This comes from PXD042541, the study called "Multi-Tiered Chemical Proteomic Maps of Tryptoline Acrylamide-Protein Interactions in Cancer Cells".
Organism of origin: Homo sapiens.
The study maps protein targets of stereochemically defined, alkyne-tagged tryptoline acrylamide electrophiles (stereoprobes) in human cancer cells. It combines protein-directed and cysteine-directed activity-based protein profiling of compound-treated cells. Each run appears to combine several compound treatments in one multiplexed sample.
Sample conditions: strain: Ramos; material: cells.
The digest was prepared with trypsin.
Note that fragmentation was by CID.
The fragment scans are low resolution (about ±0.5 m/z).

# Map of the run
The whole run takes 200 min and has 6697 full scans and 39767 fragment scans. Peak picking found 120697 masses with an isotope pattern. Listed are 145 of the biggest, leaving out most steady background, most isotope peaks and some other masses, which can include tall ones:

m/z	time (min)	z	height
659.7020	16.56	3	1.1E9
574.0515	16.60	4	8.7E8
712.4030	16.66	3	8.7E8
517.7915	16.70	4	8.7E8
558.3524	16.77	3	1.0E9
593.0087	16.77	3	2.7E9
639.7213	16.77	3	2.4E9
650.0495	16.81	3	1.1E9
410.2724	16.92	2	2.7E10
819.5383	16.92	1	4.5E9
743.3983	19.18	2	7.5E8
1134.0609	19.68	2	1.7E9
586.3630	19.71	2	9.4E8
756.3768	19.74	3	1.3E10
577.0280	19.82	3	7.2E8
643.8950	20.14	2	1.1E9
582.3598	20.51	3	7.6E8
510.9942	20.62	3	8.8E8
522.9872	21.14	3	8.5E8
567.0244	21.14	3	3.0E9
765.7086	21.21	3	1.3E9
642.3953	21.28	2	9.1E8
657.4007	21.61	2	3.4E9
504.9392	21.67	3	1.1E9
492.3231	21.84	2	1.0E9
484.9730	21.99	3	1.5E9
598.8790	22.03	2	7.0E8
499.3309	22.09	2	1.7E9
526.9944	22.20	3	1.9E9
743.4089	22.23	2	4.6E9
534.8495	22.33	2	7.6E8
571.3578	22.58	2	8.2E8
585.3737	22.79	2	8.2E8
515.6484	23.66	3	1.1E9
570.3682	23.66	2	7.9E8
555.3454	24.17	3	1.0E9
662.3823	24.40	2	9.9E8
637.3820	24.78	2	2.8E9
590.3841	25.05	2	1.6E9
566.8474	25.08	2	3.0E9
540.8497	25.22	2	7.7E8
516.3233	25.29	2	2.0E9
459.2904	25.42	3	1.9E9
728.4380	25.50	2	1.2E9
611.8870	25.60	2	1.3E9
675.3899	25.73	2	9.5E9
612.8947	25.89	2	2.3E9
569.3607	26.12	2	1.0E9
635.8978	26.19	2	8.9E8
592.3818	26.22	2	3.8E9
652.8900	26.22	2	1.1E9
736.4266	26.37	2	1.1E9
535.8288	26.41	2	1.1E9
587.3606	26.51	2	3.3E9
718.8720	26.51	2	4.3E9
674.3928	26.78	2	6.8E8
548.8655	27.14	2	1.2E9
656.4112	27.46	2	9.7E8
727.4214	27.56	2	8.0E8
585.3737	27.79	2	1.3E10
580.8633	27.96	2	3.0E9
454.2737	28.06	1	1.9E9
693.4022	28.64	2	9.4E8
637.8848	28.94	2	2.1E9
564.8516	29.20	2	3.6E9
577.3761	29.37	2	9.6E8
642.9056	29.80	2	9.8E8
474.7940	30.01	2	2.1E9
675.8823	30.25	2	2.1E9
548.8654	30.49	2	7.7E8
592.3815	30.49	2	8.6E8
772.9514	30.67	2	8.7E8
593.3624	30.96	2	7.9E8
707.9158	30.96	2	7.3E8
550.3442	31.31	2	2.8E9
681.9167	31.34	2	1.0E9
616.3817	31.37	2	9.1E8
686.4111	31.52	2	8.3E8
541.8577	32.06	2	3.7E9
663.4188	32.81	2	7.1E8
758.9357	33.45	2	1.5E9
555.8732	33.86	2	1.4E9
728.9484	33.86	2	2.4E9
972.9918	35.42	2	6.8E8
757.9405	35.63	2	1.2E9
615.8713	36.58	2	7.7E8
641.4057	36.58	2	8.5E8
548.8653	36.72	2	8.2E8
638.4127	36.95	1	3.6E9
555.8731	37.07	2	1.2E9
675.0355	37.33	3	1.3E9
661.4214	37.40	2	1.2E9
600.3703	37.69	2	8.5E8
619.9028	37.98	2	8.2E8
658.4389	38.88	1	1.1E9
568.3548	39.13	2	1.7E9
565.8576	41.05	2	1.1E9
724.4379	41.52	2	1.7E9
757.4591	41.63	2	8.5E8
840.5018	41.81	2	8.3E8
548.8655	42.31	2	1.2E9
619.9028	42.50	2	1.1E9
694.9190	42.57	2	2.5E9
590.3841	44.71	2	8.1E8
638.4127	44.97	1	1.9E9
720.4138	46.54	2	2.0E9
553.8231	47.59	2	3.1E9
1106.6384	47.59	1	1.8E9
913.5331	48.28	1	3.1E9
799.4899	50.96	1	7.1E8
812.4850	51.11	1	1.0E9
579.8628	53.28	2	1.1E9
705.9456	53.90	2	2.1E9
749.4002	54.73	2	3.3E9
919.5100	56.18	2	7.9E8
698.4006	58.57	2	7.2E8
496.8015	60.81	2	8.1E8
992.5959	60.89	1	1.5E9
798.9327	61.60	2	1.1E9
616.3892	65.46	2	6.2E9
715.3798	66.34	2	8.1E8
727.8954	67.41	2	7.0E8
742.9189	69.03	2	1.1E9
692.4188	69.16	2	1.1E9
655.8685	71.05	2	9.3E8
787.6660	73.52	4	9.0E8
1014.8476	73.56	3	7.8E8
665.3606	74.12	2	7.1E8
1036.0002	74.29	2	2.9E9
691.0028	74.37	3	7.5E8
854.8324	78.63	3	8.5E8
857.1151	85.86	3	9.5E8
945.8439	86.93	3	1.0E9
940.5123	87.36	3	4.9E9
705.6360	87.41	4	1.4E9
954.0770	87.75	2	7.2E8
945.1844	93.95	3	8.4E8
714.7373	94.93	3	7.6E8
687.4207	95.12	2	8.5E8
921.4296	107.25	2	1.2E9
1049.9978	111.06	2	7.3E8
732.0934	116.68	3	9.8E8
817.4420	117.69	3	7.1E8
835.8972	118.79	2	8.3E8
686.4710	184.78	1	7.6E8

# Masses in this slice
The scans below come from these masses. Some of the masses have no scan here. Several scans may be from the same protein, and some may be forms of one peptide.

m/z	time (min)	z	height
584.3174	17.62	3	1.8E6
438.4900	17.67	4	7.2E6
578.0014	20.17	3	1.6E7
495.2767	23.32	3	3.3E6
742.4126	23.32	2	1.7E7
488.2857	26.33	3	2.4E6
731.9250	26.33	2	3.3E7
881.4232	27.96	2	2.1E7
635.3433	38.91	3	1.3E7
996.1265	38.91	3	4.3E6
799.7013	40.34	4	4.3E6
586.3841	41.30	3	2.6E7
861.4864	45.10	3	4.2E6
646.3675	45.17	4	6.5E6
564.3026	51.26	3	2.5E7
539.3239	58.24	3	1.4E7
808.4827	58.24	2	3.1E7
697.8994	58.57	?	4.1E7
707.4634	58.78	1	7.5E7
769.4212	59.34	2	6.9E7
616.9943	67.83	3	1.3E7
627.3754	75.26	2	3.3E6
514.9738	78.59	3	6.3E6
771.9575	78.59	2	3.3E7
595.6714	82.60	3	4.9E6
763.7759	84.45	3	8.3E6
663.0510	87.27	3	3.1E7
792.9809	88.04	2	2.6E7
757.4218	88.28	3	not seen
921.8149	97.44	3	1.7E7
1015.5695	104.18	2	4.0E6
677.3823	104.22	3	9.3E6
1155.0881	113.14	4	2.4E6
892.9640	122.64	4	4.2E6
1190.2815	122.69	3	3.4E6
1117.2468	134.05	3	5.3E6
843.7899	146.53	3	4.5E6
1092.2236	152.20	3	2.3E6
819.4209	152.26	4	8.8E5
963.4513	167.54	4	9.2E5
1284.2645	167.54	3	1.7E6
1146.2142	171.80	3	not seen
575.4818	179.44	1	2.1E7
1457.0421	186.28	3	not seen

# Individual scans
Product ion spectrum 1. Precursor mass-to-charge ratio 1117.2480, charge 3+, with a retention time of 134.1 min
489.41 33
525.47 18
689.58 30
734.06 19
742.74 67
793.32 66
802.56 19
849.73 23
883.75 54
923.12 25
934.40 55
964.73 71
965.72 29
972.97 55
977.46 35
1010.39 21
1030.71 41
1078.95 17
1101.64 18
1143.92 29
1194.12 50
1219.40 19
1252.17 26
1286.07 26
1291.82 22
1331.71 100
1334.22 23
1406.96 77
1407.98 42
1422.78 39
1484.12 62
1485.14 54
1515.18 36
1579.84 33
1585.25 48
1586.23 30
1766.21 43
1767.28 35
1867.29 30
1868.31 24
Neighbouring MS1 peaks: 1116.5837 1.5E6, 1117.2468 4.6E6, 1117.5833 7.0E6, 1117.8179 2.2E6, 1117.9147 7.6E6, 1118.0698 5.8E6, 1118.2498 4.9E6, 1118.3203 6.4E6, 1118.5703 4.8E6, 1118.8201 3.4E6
Identified fragments:
489.41 → y4
689.58 → y6 +SI
802.56 → y7 +L
1030.71 → y9 +NN
1143.92 → y10 +I
1484.12 → y14
742.74 → y14^2
1585.25 → y15 +T
793.32 → y15^2
972.97 → y18^2 +PYV
525.47 → b2 +(tmtpro)-GY
849.73 → b5 +PNI
964.73 → b6 +D
1291.82 → b9 +PET
1406.96 → b10 +D
1766.21 → b13 +PYV
1867.29 → b14 +T
934.40 → b14^2
965.72 → b6 13C
1407.98 → b10 13C
1485.14 → y14 13C
1586.23 → y15 13C
1767.28 → b13 13C
1868.31 → b14 13C
Best candidate: (tmtpro)-GYPNIDPETDPYVTPGSVINNLSINTVR - highly likely
Source protein: Trinucleotide repeat-containing gene 6A protein (TNRC6A, Q8NDV7)

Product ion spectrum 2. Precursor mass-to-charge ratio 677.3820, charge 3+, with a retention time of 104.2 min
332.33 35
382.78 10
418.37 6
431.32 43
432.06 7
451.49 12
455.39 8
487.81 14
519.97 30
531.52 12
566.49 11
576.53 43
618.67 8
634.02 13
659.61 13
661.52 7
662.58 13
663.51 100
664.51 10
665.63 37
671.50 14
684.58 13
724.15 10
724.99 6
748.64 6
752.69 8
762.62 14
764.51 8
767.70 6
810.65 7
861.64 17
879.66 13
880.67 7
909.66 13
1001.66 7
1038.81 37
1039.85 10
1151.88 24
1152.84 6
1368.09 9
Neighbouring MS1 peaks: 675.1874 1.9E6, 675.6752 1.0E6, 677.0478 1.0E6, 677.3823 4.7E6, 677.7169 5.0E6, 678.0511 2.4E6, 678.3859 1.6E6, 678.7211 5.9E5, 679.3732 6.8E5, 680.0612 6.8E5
Identified fragments:
451.49 → y1 +K(tmtpro)
566.49 → y2 +D
663.51 → y3 +P
332.33 → y3^2
764.51 → y4 +T
382.78 → y4^2
879.66 → y5 +D
418.37 → b1 +(tmtpro)-L
531.52 → b2 +L
618.67 → b3 +S
762.62 → b5 +SG
909.66 → b6 +F
455.39 → b6^2
1038.81 → b7 +E
519.97 → b7^2
1151.88 → b8 +I
576.53 → b8^2
634.02 → b9^2 +D
684.58 → b10^2 +T
861.64 → y5-18
724.15 → b11-18^2
671.50 → parent-18^3
664.51 → y3 13C
880.67 → y5 13C
1039.85 → b7 13C
1152.84 → b8 13C
Best candidate: (tmtpro)-LLSSGFEIDTPDK(tmtpro) - almost certain
Source protein: Serine/threonine-protein phosphatase 6 regulatory ankyrin repeat subunit B (ANKRD44, Q8N8A2)

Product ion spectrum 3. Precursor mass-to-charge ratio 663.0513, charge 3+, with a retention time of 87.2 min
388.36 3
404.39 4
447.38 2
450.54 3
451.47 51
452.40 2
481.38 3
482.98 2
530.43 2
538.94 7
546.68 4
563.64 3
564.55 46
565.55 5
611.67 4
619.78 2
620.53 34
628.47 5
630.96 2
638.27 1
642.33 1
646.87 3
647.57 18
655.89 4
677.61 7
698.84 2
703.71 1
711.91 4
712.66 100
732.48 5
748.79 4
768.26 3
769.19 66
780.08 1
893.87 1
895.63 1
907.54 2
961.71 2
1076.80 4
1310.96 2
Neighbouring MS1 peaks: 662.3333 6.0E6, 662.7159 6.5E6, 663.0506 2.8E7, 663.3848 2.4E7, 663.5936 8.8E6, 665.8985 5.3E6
Identified fragments:
451.47 → y1 +K(tmtpro)
564.55 → y2 +L
677.61 → y3 +I
748.79 → y4 +A
404.39 → b1 +(tmtpro)-V
961.71 → b6
481.38 → b6^2
1076.80 → b7 +D
538.94 → b7^2
620.53 → b8^2 +Y
1310.96 → b9 +A
655.89 → b9^2
712.66 → b10^2 +I
769.19 → b11^2 +L
611.67 → b8-18^2
646.87 → b9-18^2
452.40 → y1 13C
565.55 → y2 13C
Best candidate: (tmtpro)-VSNENLDYAILK(tmtpro) - almost certain
Source protein: Serine protease FAM111B (FAM111B, Q6SJ93)

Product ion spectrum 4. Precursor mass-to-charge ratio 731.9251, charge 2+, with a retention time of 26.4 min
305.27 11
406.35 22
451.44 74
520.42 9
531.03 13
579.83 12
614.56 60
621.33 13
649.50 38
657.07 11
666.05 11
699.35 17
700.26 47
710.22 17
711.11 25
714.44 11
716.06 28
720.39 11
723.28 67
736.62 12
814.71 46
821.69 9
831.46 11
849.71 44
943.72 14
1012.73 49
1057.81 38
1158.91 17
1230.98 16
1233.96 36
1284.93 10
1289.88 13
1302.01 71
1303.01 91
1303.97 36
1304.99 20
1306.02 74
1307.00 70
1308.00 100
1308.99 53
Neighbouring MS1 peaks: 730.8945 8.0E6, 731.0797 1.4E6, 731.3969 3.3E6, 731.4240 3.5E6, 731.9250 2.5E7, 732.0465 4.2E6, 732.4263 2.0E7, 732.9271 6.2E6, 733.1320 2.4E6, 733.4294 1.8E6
Identified fragments:
451.44 → y1 +K(tmtpro)
614.56 → y2 +Y
814.71 → y4 +SL
943.72 → y5 +E
1057.81 → y6 +N
406.35 → b1 +(tmtpro)-T
520.42 → b2 +N
649.50 → b3 +E
736.62 → b4 +S
849.71 → b5 +L
1012.73 → b6 +Y
723.28 → parent-18^2
Best candidate: (tmtpro)-TNESLYK(tmtpro) - almost certain
Source protein: Serine protease FAM111B (FAM111B, Q6SJ93)

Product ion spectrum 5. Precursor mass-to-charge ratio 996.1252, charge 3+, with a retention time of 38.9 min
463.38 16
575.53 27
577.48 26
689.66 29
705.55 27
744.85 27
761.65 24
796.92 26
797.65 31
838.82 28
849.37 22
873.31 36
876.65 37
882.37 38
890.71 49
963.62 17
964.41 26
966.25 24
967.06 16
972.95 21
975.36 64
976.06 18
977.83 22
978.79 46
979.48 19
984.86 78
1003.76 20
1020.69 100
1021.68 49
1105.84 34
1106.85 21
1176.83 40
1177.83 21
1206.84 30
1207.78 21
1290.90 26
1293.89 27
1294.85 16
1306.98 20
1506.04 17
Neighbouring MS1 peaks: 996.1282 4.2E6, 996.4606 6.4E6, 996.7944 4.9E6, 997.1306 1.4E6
Identified fragments:
463.38 → y5
577.48 → y6 +N
705.55 → y8 +GA
876.65 → y10 +GN
963.62 → y11 +S
1020.69 → y12 +G
1293.89 → y14 +SW
575.53 → b4
761.65 → b5 +W
890.71 → b6 +E
1105.84 → b9 +SGA
1176.83 → b10 +A
1290.90 → b11 +N
1506.04 → b13 +SQ
838.82 → b15-18^2
882.37 → b16-18^2
975.36 → b17-18^2
1206.84 → y13 or y25^2
1021.68 → y12 13C
1106.85 → b9 13C
1177.83 → b10 13C
1294.85 → y14 13C
Best candidate: (tmtpro)-GGGVWESGAANSQSTSWGSGNGANSGGSR - almost certain
Source protein: Trinucleotide repeat-containing gene 6A protein (TNRC6A, Q8NDV7)

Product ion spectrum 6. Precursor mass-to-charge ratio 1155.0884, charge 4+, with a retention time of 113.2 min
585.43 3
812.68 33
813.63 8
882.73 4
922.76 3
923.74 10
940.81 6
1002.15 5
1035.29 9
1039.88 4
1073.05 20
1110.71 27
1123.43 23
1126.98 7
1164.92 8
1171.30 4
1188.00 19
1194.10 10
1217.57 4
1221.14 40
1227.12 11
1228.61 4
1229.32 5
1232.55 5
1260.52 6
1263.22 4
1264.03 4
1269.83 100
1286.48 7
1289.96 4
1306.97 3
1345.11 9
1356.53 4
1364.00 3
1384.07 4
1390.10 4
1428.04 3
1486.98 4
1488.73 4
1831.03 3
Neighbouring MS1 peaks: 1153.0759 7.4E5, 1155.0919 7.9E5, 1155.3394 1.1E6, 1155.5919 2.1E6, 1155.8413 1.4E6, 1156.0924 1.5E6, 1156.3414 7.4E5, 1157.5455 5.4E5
Identified fragments:
812.68 → y4
940.81 → y5 +Q
1039.88 → y6 +V
1126.98 → y7 +S
1289.96 → y8 +Y
1171.30 → b18^2
1228.61 → b19^2 +D
1286.48 → b20^2 +D
1035.29 → b22^3 +K(tmtpro)V
1110.71 → b24^3 +LI
1164.92 → b25^3 +Y
922.76 → y5-18
923.74 → y5-17
1188.00 → b26-18^3 or y15-18^2
813.63 → y4 13C
Best candidate: (tmtpro)-FSESSEGGITC(cam)SWVEHQDDDK(tmtpro)VLIYSVQPYTK(tmtpro) - highly likely
Source protein: Signal transducer and activator of transcription 2 (STAT2, P52630)

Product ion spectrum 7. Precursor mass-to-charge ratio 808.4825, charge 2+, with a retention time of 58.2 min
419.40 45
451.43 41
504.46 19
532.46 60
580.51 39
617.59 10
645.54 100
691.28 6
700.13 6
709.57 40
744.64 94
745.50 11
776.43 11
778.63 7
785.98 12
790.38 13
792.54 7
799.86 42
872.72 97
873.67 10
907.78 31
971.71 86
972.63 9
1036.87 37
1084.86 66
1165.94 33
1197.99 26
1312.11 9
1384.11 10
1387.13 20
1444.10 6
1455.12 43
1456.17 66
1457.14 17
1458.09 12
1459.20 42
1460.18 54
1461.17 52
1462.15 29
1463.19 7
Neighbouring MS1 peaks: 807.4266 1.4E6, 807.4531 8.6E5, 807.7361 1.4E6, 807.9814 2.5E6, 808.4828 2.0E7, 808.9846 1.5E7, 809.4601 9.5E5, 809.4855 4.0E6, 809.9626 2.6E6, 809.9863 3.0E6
Identified fragments:
451.43 → y1 +K(tmtpro)
580.51 → y2 +E
709.57 → y3 +E
872.72 → y4 +Y
971.71 → y5 +V
1084.86 → y6 +I
1197.99 → y7 +I
419.40 → b1 +(tmtpro)-N
532.46 → b2 +I
645.54 → b3 +I
744.64 → b4 +V
907.78 → b5 +Y
1036.87 → b6 +E
1165.94 → b7 +E
504.46 → a2
617.59 → a3
799.86 → parent-18^2
745.50 → b4 13C
873.67 → y4 13C
972.63 → y5 13C
Best candidate: (tmtpro)-NIIVYEEK(tmtpro) - almost certain
Source protein: Serine protease FAM111B (FAM111B, Q6SJ93)

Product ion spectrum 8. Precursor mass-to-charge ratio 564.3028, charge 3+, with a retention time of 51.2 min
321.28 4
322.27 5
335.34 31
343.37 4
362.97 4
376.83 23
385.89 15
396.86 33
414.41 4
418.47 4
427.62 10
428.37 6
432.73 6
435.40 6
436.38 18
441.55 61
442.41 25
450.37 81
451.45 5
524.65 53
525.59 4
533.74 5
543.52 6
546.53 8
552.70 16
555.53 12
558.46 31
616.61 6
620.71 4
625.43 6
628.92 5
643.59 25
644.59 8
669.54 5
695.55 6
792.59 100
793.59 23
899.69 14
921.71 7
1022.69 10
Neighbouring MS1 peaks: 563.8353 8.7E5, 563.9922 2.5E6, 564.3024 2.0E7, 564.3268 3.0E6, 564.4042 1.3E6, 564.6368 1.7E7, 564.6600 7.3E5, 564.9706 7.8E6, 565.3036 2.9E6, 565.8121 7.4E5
Identified fragments:
322.27 → y2 +FR
435.40 → y3 +I
695.55 → y5 +ME
792.59 → y6 +P
396.86 → y6^2
921.71 → y7 +E
1022.69 → y8 +T
625.43 → y10^2 +LN
555.53 → b2 +(tmtpro)-HL
669.54 → b3 +N
335.34 → b3^2
385.89 → b4^2 +T
899.69 → b5 +E
450.37 → b5^2
628.92 → b8^2 +PME
418.47 → y3-17
546.53 → y4-18
616.61 → y10-18^2
441.55 → b5-18^2
414.41 → a1
558.46 → parent-18^3
793.59 → y6 13C
Best candidate: (tmtpro)-HLNTEPMEIFR - almost certain
Source protein: Signal transducer and activator of transcription 2 (STAT2, P52630)

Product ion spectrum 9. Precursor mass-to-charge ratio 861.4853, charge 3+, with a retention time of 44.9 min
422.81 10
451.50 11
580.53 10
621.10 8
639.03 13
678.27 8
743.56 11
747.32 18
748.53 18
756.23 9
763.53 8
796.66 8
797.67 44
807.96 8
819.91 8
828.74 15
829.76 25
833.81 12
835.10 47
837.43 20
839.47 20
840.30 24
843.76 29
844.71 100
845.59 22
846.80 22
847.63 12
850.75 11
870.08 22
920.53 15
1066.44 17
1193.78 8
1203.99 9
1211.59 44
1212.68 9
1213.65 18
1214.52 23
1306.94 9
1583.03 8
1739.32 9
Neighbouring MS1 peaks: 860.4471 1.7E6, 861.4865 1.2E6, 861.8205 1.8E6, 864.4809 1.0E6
Identified fragments:
451.50 → y1 +K(tmtpro)
844.71 → y5
422.81 → y5^2
639.03 → y6^2 +K(tmtpro)
763.53 → b4
1193.78 → b8
1306.94 → b9 +L
870.08 → b10^2 +K(tmtpro)
1066.44 → y14-18^2 or b14^2
845.59 → y5 13C
Best candidate: (tmtpro)-EEAEAMNNLK(tmtpro)PPQAK(tmtpro) - highly likely
Source protein: Ashwin (C2orf49, Q9BVC5)

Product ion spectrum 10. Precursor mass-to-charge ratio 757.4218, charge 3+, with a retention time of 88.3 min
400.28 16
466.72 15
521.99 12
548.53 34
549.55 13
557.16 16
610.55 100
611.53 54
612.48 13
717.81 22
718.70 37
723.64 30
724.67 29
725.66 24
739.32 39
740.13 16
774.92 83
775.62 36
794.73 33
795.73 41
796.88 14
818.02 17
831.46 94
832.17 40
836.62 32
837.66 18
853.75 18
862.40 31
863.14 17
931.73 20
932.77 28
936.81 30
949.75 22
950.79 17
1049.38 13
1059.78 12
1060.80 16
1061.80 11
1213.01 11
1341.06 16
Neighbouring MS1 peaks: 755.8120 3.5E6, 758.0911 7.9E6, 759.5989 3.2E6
Identified fragments:
400.28 → y3 +PQR
610.55 → y5 +PL
723.64 → y6 +I
794.73 → y7 +A
931.73 → y8 +H
466.72 → y8^2
1059.78 → y9 +Q
775.62 → y13^2
836.62 → b5
949.75 → b6 +L
557.16 → b7^2 +Y
739.32 → b10^2 +VQH
837.66 → b5 13C
Best candidate: (tmtpro)-DSLTDLYVQHAIPLPQR - almost certain
Source protein: Ashwin (C2orf49, Q9BVC5)

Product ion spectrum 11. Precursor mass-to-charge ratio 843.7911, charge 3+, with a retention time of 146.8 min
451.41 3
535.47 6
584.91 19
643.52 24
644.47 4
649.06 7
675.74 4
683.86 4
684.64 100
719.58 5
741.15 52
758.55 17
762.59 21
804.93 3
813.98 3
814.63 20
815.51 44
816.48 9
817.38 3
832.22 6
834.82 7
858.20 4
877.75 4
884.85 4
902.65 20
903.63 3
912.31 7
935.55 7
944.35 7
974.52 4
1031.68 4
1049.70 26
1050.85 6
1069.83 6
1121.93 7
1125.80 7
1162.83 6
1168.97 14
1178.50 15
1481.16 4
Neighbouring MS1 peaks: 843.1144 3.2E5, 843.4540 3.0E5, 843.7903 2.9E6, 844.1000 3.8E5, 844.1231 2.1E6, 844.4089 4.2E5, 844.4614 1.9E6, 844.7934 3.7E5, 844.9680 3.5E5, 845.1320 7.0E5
Identified fragments:
643.52 → y5
758.55 → y6 +D
815.51 → y7 +G
902.65 → y8 +S
1049.70 → y9 +F
1162.83 → y10 +I
884.85 → y16^2
762.59 → b4
1069.83 → b7 +PPL
1168.97 → b8 +V
684.64 → b10^2 +QA
1481.16 → b11 +I
741.15 → b11^2
814.63 → b12^2 +F
858.20 → b13^2 +S
944.35 → b15^2 +GD
1121.93 → b18^2 +PEE
1178.50 → b19^2 +I
1031.68 → y9-18
675.74 → b10-18^2
877.75 → b14-18^2
644.47 → y5 13C
816.48 → y7 13C
903.63 → y8 13C
1050.85 → y9 13C
Best candidate: (tmtpro)-LTDQPPLVQAIFSGDPEEIR - highly likely
Source protein: Serine/threonine-protein phosphatase 6 regulatory ankyrin repeat subunit B (ANKRD44, Q8N8A2)

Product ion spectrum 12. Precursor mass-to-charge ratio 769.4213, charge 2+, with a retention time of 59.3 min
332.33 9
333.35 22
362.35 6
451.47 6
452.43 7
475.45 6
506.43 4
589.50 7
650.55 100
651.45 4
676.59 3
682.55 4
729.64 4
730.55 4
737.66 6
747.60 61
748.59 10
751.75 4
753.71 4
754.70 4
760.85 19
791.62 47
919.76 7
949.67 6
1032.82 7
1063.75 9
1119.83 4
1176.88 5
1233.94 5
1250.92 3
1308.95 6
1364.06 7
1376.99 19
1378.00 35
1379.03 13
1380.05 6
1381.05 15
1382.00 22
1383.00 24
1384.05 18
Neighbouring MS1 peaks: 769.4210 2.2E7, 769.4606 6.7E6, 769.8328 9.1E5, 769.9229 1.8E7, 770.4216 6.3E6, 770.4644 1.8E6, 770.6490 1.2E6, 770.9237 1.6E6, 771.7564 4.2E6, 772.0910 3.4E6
Identified fragments:
506.43 → y4
747.60 → y6 +QL
949.67 → y8 +SD
1063.75 → y9 +N
1176.88 → y10 +L
362.35 → b1 +(tmtpro)-G
589.50 → b3 +LN
676.59 → b4 +S
791.62 → b5 +D
919.76 → b6 +Q
1032.82 → b7 +L
1119.83 → b8 +S
1250.92 → b9 +M
1364.06 → b10 +L
729.64 → y6-18
1233.94 → b9-17
760.85 → parent-18^2
748.59 → y6 13C
Best candidate: (tmtpro)-GLNSDQLSMLR - almost certain
Source protein: Signal transducer and activator of transcription 2 (STAT2, P52630)

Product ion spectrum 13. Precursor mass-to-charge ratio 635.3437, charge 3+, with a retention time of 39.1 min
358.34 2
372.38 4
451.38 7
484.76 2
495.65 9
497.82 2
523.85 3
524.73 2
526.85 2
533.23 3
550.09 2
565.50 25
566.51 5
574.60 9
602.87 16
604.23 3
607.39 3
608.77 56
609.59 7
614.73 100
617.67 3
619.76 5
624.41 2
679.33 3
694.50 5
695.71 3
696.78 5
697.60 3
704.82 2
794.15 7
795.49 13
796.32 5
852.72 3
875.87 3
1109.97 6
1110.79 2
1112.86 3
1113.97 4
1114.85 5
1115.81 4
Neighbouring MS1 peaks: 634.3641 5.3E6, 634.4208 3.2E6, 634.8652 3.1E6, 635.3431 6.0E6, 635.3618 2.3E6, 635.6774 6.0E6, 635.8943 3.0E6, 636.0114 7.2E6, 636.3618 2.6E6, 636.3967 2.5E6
Identified fragments: nothing assigned
Best candidate: no confident match

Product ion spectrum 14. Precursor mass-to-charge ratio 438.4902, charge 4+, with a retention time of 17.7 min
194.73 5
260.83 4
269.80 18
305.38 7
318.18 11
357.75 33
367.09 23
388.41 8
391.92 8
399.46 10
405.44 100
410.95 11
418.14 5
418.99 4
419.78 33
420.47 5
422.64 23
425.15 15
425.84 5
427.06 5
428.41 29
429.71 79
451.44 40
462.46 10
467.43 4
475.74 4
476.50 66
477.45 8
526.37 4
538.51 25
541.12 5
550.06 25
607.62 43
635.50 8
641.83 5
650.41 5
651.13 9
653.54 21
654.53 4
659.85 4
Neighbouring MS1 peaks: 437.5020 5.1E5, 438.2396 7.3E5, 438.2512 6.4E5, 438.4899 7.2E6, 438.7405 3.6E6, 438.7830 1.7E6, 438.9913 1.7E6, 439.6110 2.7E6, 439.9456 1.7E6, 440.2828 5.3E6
Identified fragments:
451.44 → y1 +K(tmtpro)
538.51 → y2 +S
269.80 → y2^2
653.54 → y3 +D
419.78 → b5^2
476.50 → b6^2 +L
318.18 → b6^3
550.06 → b7^2 +F
367.09 → b7^3
607.62 → b8^2 +D
405.44 → b8^3
651.13 → b9^2 +S
635.50 → y3-18
410.95 → b5-18^2
654.53 → y3 13C
Best candidate: (tmtpro)-GDHSHLFDSK(tmtpro) - almost certain
Source protein: RNA-binding protein 12B (RBM12B, Q8IXT5)

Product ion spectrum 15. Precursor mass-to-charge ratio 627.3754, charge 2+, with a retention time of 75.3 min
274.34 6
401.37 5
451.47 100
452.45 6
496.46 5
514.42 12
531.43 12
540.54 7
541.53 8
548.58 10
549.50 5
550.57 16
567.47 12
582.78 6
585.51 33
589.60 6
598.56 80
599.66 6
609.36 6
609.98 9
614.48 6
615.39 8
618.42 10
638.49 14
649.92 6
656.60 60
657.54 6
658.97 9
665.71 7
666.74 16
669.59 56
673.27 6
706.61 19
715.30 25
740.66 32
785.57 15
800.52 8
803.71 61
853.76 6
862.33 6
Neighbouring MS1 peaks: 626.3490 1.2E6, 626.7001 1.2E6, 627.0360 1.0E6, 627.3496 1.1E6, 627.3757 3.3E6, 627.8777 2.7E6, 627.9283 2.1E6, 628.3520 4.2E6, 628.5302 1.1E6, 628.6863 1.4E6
Identified fragments:
451.47 → y1 +K(tmtpro)
598.56 → y2 +F
669.59 → y3 +A
740.66 → y4 +A
853.76 → y5 +L
541.53 → y7^2 +LD
401.37 → b4
514.42 → b5 +L
585.51 → b6 +A
656.60 → b7 +A
803.71 → b8 +F
496.46 → b5-18
567.47 → b6-18
638.49 → b7-18
785.57 → b8-18
618.42 → parent-18^2
452.45 → y1 13C
599.66 → y2 13C
657.54 → b7 13C
Best candidate: TALDLAAFK(tmtpro) - almost certain
Source protein: Serine/threonine-protein phosphatase 6 regulatory ankyrin repeat subunit B (ANKRD44, Q8N8A2)

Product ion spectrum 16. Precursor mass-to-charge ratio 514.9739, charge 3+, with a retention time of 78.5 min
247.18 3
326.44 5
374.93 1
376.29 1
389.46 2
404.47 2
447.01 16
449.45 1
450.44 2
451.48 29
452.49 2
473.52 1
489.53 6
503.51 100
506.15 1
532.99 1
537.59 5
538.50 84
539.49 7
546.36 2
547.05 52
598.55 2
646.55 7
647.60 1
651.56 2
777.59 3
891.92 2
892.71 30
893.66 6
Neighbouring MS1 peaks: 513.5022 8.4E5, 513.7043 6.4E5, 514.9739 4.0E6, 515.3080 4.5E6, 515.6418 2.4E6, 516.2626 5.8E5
Identified fragments:
451.48 → y1 +K(tmtpro)
538.50 → y2 +S
651.56 → y3 +I
326.44 → y3^2
404.47 → b1 +(tmtpro)-V
646.55 → b3 +LE
777.59 → b4 +M
389.46 → b4^2
892.71 → b5 +D
447.01 → b5^2
503.51 → b6^2 +I
547.05 → b7^2 +S
489.53 → a2
452.49 → y1 13C
539.49 → y2 13C
647.60 → b3 13C
893.66 → b5 13C
Best candidate: (tmtpro)-VLEMDISK(tmtpro) - almost certain
Source protein: Serine protease FAM111B (FAM111B, Q6SJ93)

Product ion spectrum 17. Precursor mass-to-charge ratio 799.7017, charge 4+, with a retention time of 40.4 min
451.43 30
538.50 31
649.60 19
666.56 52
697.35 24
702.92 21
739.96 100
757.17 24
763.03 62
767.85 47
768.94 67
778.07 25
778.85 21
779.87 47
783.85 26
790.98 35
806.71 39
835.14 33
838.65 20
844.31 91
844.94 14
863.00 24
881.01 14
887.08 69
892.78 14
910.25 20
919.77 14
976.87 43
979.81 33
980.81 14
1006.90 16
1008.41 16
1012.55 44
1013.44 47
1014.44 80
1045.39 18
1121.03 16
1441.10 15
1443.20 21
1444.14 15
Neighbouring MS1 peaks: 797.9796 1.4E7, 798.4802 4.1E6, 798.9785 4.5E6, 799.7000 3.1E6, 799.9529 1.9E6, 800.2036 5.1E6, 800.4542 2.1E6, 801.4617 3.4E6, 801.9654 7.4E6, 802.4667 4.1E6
Identified fragments:
451.43 → y1 +K(tmtpro)
538.50 → y2 +S
666.56 → y3 +Q
892.78 → y5 +LI
979.81 → y6 +S
863.00 → b10^2
919.77 → b11^2 +I
976.87 → b12^2 +N
1045.39 → b13^2 +H
697.35 → b13^3
739.96 → b14^3 +Q
768.94 → b15^3 +S
806.71 → b16^3 +L
844.31 → b17^3 +I
887.08 → b18^3 +Q
649.60 → y3-17
980.81 → y6 13C
Best candidate: (tmtpro)-IK(tmtpro)QNESATDEINHQSLIQSK(tmtpro) - almost certain
Source protein: Serine protease FAM111B (FAM111B, Q6SJ93)

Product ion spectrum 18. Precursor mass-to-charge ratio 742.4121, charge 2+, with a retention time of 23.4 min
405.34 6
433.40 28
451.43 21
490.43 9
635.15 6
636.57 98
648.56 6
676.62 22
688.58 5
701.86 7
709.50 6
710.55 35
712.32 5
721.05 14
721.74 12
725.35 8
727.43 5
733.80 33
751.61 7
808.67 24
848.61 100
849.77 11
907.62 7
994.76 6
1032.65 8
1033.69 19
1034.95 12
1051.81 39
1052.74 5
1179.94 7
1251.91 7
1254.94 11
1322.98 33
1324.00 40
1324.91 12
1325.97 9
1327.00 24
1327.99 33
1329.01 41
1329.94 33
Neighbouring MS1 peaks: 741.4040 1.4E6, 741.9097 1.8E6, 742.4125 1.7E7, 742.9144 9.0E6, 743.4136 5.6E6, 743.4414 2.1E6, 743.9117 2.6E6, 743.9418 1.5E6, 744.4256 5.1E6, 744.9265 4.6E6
Identified fragments:
451.43 → y1 +K(tmtpro)
636.57 → y3 +GQ
751.61 → y4 +D
808.67 → y5 +G
994.76 → y6 +W
1051.81 → y7 +G
433.40 → b1 +(tmtpro)-Q
490.43 → b2 +G
676.62 → b3 +W
848.61 → b5 +GD
1033.69 → b7 +GQ
648.56 → a3
733.80 → parent-18^2
849.77 → b5 13C
1052.74 → y7 13C
Best candidate: (tmtpro)-QGWGDGQK(tmtpro) - almost certain
Source protein: Trinucleotide repeat-containing gene 6A protein (TNRC6A, Q8NDV7)

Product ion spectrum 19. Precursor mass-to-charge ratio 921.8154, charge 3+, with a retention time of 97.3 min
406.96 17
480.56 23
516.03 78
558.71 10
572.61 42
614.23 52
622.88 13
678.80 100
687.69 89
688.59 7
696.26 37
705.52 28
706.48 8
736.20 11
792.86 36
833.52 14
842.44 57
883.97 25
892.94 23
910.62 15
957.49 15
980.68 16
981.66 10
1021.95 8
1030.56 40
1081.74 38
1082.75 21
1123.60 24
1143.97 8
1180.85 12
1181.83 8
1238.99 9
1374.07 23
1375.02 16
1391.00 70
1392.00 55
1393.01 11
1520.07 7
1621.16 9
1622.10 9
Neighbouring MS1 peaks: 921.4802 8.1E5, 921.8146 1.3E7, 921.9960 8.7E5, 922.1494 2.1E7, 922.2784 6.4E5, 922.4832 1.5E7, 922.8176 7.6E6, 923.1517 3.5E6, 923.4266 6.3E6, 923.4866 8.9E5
Identified fragments:
705.52 → y6
833.52 → y7 +Q
980.68 → y8 +F
1081.74 → y9 +T
1180.85 → y10 +V
1391.00 → y12 +PL
696.26 → y12^2
1520.07 → y13 +E
1621.16 → y14 +T
406.96 → b4^2
480.56 → b5^2 +F
516.03 → b6^2 +A
1143.97 → b7 +I
572.61 → b7^2
622.88 → b8^2 +T
1374.07 → b9 +E
687.69 → b9^2
736.20 → b10^2 +P
792.86 → b11^2 +L
842.44 → b12^2 +V
892.94 → b13^2 +T
1030.56 → b15^2 +FQ
883.97 → b13-18^2
957.49 → b14-18^2
706.48 → y6 13C
981.66 → y8 13C
1082.75 → y9 13C
1181.83 → y10 13C
1375.02 → b9 13C
1392.00 → y12 13C
1622.10 → y14 13C
Best candidate: (tmtpro)-QLHEFAITEPLVTFQGETENR - almost certain
Source protein: Centrosomal protein of 55 kDa (CEP55, Q53EZ4)

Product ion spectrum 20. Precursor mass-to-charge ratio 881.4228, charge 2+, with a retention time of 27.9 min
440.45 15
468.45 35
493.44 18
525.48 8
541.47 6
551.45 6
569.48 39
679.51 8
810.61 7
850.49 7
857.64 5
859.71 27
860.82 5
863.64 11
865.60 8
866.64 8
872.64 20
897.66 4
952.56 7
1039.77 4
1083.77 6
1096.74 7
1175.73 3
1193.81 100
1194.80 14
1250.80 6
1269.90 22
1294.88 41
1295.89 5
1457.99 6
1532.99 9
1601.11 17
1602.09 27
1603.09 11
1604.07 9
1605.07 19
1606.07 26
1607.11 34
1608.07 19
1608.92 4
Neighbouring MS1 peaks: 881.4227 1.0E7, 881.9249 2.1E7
Identified fragments:
493.44 → y5
679.51 → y7 +GE
865.60 → y8 +W
952.56 → y9 +S
1039.77 → y10 +S
1096.74 → y11 +G
1193.81 → y12 +P
1294.88 → y13 +T
468.45 → b1 +(tmtpro)-Y
569.48 → b2 +T
810.61 → b5 +PGS
897.66 → b6 +S
1083.77 → b7 +W
1269.90 → b9 +GE
1175.73 → y12-18
551.45 → b2-18
440.45 → a1
541.47 → a2
872.64 → parent-18^2
1194.80 → y12 13C
1295.89 → y13 13C
Best candidate: (tmtpro)-YTPGSSWGESSSGR - almost certain
Source protein: Trinucleotide repeat-containing gene 6A protein (TNRC6A, Q8NDV7)

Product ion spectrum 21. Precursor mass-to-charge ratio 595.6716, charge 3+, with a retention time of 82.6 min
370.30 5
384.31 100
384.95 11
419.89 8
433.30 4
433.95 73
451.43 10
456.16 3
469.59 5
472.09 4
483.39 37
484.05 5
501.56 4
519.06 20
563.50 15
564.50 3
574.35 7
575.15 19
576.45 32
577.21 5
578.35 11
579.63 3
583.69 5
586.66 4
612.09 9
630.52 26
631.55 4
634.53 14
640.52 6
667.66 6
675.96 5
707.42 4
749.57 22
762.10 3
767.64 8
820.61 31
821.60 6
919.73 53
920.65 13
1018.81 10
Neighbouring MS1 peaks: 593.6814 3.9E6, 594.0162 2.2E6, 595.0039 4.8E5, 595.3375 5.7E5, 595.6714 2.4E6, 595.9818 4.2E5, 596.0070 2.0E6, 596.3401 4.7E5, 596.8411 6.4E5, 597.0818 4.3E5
Identified fragments:
563.50 → y5
634.53 → y6 +A
820.61 → y8 +AD
919.73 → y9 +V
1018.81 → y10 +V
578.35 → y11^2 +H
501.56 → b2 +(tmtpro)-PV
630.52 → b3 +E
767.64 → b4 +H
384.31 → b4^2
433.95 → b5^2 +V
519.06 → b7^2 +VA
576.45 → b8^2 +D
612.09 → b9^2 +A
640.52 → b10^2 +G
675.96 → b11^2 +A
451.43 → y9-18^2
483.39 → b6^2 or b2-18
749.57 → y7 or b12^2
564.50 → y5 13C
821.60 → y8 13C
920.65 → y9 13C
Best candidate: (tmtpro)-PVEHVVADAGAFLR - almost certain
Source protein: RNA-binding protein NOB1 (NOB1, Q9ULX3)

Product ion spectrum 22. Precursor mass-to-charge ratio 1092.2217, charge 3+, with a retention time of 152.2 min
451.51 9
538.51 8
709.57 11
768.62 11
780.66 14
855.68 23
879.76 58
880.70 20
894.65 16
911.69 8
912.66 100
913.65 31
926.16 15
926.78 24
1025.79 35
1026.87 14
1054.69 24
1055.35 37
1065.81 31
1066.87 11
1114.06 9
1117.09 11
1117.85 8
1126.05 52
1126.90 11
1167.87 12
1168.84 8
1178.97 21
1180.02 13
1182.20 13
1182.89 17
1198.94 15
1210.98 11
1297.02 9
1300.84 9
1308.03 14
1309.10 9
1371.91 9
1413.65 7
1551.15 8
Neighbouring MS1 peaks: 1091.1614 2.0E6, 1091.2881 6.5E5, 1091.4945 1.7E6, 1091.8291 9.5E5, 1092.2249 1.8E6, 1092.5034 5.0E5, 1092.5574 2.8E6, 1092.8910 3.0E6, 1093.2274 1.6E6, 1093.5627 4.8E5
Identified fragments:
451.51 → y1 +K(tmtpro)
538.51 → y2 +S
768.62 → y4 +DD
855.68 → y5 +S
912.66 → y6 +G
1025.79 → y7 +L
1167.87 → y9 +AA
1297.02 → y10 +E
1198.94 → y18^2
709.57 → b3 +(tmtpro)-QYL
780.66 → b4 +A
879.76 → b5 +V
1065.81 → b6 +W
1178.97 → b7 +I
1308.03 → b8 +E
1551.15 → b10 +DQ
926.16 → b12^2 +NW
1054.69 → b14^2 +QE
1126.05 → b16^2 +AA
1182.20 → b17^2 +L
1210.98 → b18^2 +G
894.65 → y6-18
880.70 → b5 13C
913.65 → y6 13C
1026.87 → y7 13C
1066.87 → b6 13C
1168.84 → y9 13C
1180.02 → b7 13C
1309.10 → b8 13C
Best candidate: (tmtpro)-QYLAVWIEDQNWQEAALGSDDSK(tmtpro) - almost certain
Source protein: Signal transducer and activator of transcription 2 (STAT2, P52630)

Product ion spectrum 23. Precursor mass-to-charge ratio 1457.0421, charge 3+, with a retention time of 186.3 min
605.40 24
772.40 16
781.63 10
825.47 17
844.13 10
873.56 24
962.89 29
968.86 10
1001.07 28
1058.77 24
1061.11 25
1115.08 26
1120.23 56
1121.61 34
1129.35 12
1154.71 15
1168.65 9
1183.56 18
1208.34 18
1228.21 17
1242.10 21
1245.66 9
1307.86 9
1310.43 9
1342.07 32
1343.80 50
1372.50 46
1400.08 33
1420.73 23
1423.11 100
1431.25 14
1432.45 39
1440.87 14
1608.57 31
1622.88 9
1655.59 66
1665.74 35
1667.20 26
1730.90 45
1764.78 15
Identified fragments: nothing assigned
Best candidate: not identified

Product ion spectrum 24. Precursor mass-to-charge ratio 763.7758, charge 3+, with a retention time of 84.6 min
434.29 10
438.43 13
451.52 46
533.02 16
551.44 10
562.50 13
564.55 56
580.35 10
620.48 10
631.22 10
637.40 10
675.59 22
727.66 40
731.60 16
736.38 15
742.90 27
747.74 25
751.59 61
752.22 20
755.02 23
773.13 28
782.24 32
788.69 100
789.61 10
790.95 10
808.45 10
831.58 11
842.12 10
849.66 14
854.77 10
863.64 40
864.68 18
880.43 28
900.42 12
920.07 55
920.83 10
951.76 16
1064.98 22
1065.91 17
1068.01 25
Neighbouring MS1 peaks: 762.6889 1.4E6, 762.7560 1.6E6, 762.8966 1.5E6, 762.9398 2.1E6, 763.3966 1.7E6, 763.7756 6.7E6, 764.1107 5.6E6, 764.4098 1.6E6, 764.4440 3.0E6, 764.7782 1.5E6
Identified fragments:
451.52 → y1 +K(tmtpro)
564.55 → y2 +I
727.66 → y3 +Y
951.76 → y5 +SH
533.02 → y6^2 +L
751.59 → y10^2
808.45 → y11^2 +L
562.50 → b2 +(tmtpro)-EQ
675.59 → b3 +I
788.69 → b4 +L
782.24 → b11^2
863.64 → b12^2 +Y
920.07 → b13^2 +I
773.13 → b11-18^2
854.77 → b12-18^2
789.61 → b4 13C
Best candidate: (tmtpro)-EQILPPQDLSHYIK(tmtpro) - almost certain
Source protein: Serine protease FAM111B (FAM111B, Q6SJ93)

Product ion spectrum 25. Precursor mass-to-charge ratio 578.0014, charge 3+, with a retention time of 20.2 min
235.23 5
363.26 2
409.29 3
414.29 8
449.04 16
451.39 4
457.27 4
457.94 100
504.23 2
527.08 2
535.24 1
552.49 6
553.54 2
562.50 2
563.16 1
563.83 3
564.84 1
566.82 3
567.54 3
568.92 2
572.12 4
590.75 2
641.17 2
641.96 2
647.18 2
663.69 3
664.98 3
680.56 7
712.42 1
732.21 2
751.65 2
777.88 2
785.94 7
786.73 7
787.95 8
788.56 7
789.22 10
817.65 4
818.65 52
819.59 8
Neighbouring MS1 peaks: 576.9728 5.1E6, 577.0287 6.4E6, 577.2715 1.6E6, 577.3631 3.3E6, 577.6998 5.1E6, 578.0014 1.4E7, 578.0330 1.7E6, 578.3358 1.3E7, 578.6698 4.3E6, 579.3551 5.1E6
Identified fragments:
451.39 → y1 +K(tmtpro)
552.49 → y2 +T
680.56 → y3 +Q
817.65 → y4 +H
457.94 → y5^2 +P
818.65 → b5
449.04 → y5-18^2
553.54 → y2 13C
819.59 → b5 13C
Best candidate: (tmtpro)-TPSLDPHQTK(tmtpro) - almost certain
Source protein: Signal transducer and activator of transcription 2 (STAT2, P52630)

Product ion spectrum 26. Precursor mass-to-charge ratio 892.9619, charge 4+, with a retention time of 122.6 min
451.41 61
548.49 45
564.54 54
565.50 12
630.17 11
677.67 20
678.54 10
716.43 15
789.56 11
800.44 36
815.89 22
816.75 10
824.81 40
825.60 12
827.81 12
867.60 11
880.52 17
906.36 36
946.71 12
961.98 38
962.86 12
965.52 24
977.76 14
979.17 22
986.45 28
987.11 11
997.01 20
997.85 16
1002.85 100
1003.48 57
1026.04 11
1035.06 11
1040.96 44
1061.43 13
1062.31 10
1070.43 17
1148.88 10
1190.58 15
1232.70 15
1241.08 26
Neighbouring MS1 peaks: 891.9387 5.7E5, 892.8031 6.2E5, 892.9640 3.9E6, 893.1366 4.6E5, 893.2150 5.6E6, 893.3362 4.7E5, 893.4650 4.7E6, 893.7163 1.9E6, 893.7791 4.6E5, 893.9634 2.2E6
Identified fragments:
451.41 → y1 +K(tmtpro)
564.54 → y2 +L
677.67 → y3 +L
800.44 → y12^2
961.98 → y14^2 +YC(cam)
997.01 → y15^2 +A
946.71 → b7
824.81 → b15^2
906.36 → b16^2 +Y
1070.43 → b19^2 +C(cam)PA
565.50 → y2 13C
678.54 → y3 13C
Best candidate: (tmtpro)-LLEGDGGPNTGGM(ox)GAYC(cam)PAPQVSNDLLLK(tmtpro) - highly likely
Source protein: Trifunctional purine biosynthetic protein adenosine-3 (GART, P22102)

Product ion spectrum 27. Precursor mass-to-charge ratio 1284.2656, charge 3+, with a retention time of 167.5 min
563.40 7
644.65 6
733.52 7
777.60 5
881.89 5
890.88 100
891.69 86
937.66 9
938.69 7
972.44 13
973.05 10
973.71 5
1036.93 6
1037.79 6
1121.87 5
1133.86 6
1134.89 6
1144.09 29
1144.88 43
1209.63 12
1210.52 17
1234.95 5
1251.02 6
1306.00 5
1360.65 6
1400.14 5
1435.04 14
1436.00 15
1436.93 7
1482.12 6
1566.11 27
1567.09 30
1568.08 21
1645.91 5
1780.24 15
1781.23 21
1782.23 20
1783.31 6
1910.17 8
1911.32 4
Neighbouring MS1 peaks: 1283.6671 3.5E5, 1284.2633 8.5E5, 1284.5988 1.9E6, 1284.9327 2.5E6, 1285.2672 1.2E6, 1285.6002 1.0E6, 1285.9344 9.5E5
Identified fragments:
563.40 → y5
733.52 → y7 +AV
937.66 → y9 +GF
1121.87 → y11 +LA
1400.14 → y13 +YD
1780.24 → y17
972.44 → y18^2 +Y
1037.79 → y19^2 +M
777.60 → b5
1234.95 → b10
1306.00 → b11 +A
1435.04 → b12 +E
1566.11 → b13 +M
1036.93 → b17^2
644.65 → y6-18
881.89 → y17-18^2
890.88 → y17^2 or b6
1436.00 → b12 13C
1567.09 → b13 13C
Best candidate: (tmtpro)-AGC(cam)ALLGGETAEMPDMYPPGEYDLAGFAVGAMER - highly likely
Source protein: Trifunctional purine biosynthetic protein adenosine-3 (GART, P22102)

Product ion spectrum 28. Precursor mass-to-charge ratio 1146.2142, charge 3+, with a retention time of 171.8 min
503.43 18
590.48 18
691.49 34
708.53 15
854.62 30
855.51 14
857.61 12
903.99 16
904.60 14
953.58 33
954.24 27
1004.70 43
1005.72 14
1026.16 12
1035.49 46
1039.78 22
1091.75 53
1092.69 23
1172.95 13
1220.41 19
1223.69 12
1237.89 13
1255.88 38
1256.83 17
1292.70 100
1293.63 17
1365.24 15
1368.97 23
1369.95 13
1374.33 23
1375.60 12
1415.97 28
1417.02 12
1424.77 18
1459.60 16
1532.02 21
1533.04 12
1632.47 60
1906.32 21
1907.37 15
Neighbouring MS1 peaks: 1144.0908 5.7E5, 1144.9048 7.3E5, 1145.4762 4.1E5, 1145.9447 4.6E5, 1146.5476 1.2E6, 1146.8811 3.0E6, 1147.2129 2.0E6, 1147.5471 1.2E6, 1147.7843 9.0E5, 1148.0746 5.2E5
Identified fragments:
503.43 → y4
590.48 → y5 +S
691.49 → y6 +T
854.62 → y7 +Y
1039.78 → y9 +NA
1255.88 → y11 +TD
1368.97 → y12 +I
1532.02 → y13 +Y
857.61 → b4
1004.70 → b5 +F
1415.97 → b9
1906.32 → b13
953.58 → b13^2
1237.89 → y11-18
1026.16 → b14-18^2
708.53 → b3-18 or b9^2
1091.75 → b6 or b15^2
855.51 → y7 13C
1005.72 → b5 13C
1369.95 → y12 13C
1417.02 → b9 13C
1533.04 → y13 13C
1907.37 → b13 13C
Best candidate: (tmtpro)-YEEMFSPNIEDFVYITDNAYTSSQIR - highly likely
Source protein: G2/mitotic-specific cyclin-B2 (CCNB2, O95067)

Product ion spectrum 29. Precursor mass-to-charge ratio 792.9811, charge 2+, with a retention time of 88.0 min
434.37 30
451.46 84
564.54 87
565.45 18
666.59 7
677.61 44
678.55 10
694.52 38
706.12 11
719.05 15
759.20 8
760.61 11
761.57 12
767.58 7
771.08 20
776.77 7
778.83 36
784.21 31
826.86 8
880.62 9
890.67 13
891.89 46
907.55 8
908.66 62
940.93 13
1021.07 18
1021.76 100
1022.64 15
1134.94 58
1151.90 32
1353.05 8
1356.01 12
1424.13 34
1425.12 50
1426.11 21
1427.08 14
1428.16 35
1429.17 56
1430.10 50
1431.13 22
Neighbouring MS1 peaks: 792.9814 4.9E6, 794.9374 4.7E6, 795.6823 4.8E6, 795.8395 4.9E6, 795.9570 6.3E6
Identified fragments:
451.46 → y1 +K(tmtpro)
564.54 → y2 +L
677.61 → y3 +I
891.89 → y5 +TL
1151.90 → y7 +ME
434.37 → b1 +(tmtpro)-E
565.45 → b2 +M
694.52 → b3 +E
908.66 → b5 +TL
1021.76 → b6 +I
1134.94 → b7 +L
890.67 → b5-18
666.59 → a3
767.58 → a4
880.62 → a5
784.21 → parent-18^2
678.55 → y3 13C
1022.64 → b6 13C
Best candidate: (tmtpro)-EMETLILK(tmtpro) - almost certain
Source protein: G2/mitotic-specific cyclin-B2 (CCNB2, O95067)

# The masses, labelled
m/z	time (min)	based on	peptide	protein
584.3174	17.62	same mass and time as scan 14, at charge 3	(tmtpro)-GDHSHLFDSK(tmtpro)	RBM12B
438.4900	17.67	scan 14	(tmtpro)-GDHSHLFDSK(tmtpro)	RBM12B
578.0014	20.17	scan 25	(tmtpro)-TPSLDPHQTK(tmtpro)	STAT2
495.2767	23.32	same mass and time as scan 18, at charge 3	(tmtpro)-QGWGDGQK(tmtpro)	TNRC6A
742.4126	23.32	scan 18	(tmtpro)-QGWGDGQK(tmtpro)	TNRC6A
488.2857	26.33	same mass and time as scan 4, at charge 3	(tmtpro)-TNESLYK(tmtpro)	FAM111B
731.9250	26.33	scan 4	(tmtpro)-TNESLYK(tmtpro)	FAM111B
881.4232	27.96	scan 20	(tmtpro)-YTPGSSWGESSSGR	TNRC6A
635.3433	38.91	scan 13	unlabelled	-
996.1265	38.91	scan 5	(tmtpro)-GGGVWESGAANSQSTSWGSGNGANSGGSR	TNRC6A
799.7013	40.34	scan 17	(tmtpro)-IK(tmtpro)QNESATDEINHQSLIQSK(tmtpro)	FAM111B
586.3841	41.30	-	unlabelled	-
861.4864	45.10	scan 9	(tmtpro)-EEAEAMNNLK(tmtpro)PPQAK(tmtpro)	C2orf49
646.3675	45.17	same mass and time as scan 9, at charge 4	(tmtpro)-EEAEAMNNLK(tmtpro)PPQAK(tmtpro)	C2orf49
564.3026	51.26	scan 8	(tmtpro)-HLNTEPMEIFR	STAT2
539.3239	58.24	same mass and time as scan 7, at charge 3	(tmtpro)-NIIVYEEK(tmtpro)	FAM111B
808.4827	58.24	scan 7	(tmtpro)-NIIVYEEK(tmtpro)	FAM111B
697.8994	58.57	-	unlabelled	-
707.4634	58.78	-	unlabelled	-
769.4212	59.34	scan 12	(tmtpro)-GLNSDQLSMLR	STAT2
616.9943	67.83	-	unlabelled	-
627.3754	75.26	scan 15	TALDLAAFK(tmtpro)	ANKRD44
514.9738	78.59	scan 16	(tmtpro)-VLEMDISK(tmtpro)	FAM111B
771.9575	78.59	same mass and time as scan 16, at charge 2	(tmtpro)-VLEMDISK(tmtpro)	FAM111B
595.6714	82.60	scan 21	(tmtpro)-PVEHVVADAGAFLR	NOB1
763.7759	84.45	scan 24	(tmtpro)-EQILPPQDLSHYIK(tmtpro)	FAM111B
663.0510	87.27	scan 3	(tmtpro)-VSNENLDYAILK(tmtpro)	FAM111B
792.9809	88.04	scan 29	(tmtpro)-EMETLILK(tmtpro)	CCNB2
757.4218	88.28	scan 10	(tmtpro)-DSLTDLYVQHAIPLPQR	C2orf49
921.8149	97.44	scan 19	(tmtpro)-QLHEFAITEPLVTFQGETENR	CEP55
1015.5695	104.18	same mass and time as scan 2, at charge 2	(tmtpro)-LLSSGFEIDTPDK(tmtpro)	ANKRD44
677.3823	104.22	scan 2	(tmtpro)-LLSSGFEIDTPDK(tmtpro)	ANKRD44
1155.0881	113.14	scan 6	(tmtpro)-FSESSEGGITC(cam)SWVEHQDDDK(tmtpro)VLIYSVQPYTK(tmtpro)	STAT2
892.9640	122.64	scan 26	(tmtpro)-LLEGDGGPNTGGM(ox)GAYC(cam)PAPQVSNDLLLK(tmtpro)	GART
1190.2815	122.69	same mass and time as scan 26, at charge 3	(tmtpro)-LLEGDGGPNTGGM(ox)GAYC(cam)PAPQVSNDLLLK(tmtpro)	GART
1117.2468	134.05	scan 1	(tmtpro)-GYPNIDPETDPYVTPGSVINNLSINTVR	TNRC6A
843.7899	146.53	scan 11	(tmtpro)-LTDQPPLVQAIFSGDPEEIR	ANKRD44
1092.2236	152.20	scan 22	(tmtpro)-QYLAVWIEDQNWQEAALGSDDSK(tmtpro)	STAT2
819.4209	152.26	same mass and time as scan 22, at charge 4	(tmtpro)-QYLAVWIEDQNWQEAALGSDDSK(tmtpro)	STAT2
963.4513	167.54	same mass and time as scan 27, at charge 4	(tmtpro)-AGC(cam)ALLGGETAEMPDMYPPGEYDLAGFAVGAMER	GART
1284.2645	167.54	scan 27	(tmtpro)-AGC(cam)ALLGGETAEMPDMYPPGEYDLAGFAVGAMER	GART
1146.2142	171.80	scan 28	(tmtpro)-YEEMFSPNIEDFVYITDNAYTSSQIR	CCNB2
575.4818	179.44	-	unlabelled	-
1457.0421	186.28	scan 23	unlabelled	-

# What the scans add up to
- Scans 1, 5, 18 and 20: 4 peptides of Trinucleotide repeat-containing gene 6A protein (TNRC6A, Q8NDV7). These scans cover residues 570-598, 837-844, 1620-1647 and 1765-1778 of its 1962 residues.
- Scans 2, 11 and 15: 3 peptides of Serine/threonine-protein phosphatase 6 regulatory ankyrin repeat subunit B (ANKRD44, Q8N8A2). These scans cover residues 6-25, 391-403 and 602-610 of its 993 residues.
- Scans 3, 4, 7, 16, 17 and 24: 6 peptides of Serine protease FAM111B (FAM111B, Q6SJ93). These scans cover residues 128-135, 263-270, 283-302, 322-335, 538-549 and 697-703 of its 734 residues.
- Scans 6, 8, 12, 22 and 25: 5 peptides of Signal transducer and activator of transcription 2 (STAT2, P52630). These scans cover residues 33-55, 185-194, 511-521, 602-633 and 797-807 of its 851 residues.
- Scans 9 and 10: 2 peptides of Ashwin (C2orf49, Q9BVC5). These scans cover residues 47-63 and 209-223 of its 232 residues.
- Scans 26 and 27: 2 peptides of Trifunctional purine biosynthetic protein adenosine-3 (GART, P22102). These scans cover residues 221-249 and 562-595 of its 1010 residues.
- Scans 28 and 29: 2 peptides of G2/mitotic-specific cyclin-B2 (CCNB2, O95067). These scans cover residues 222-255 of its 398 residues.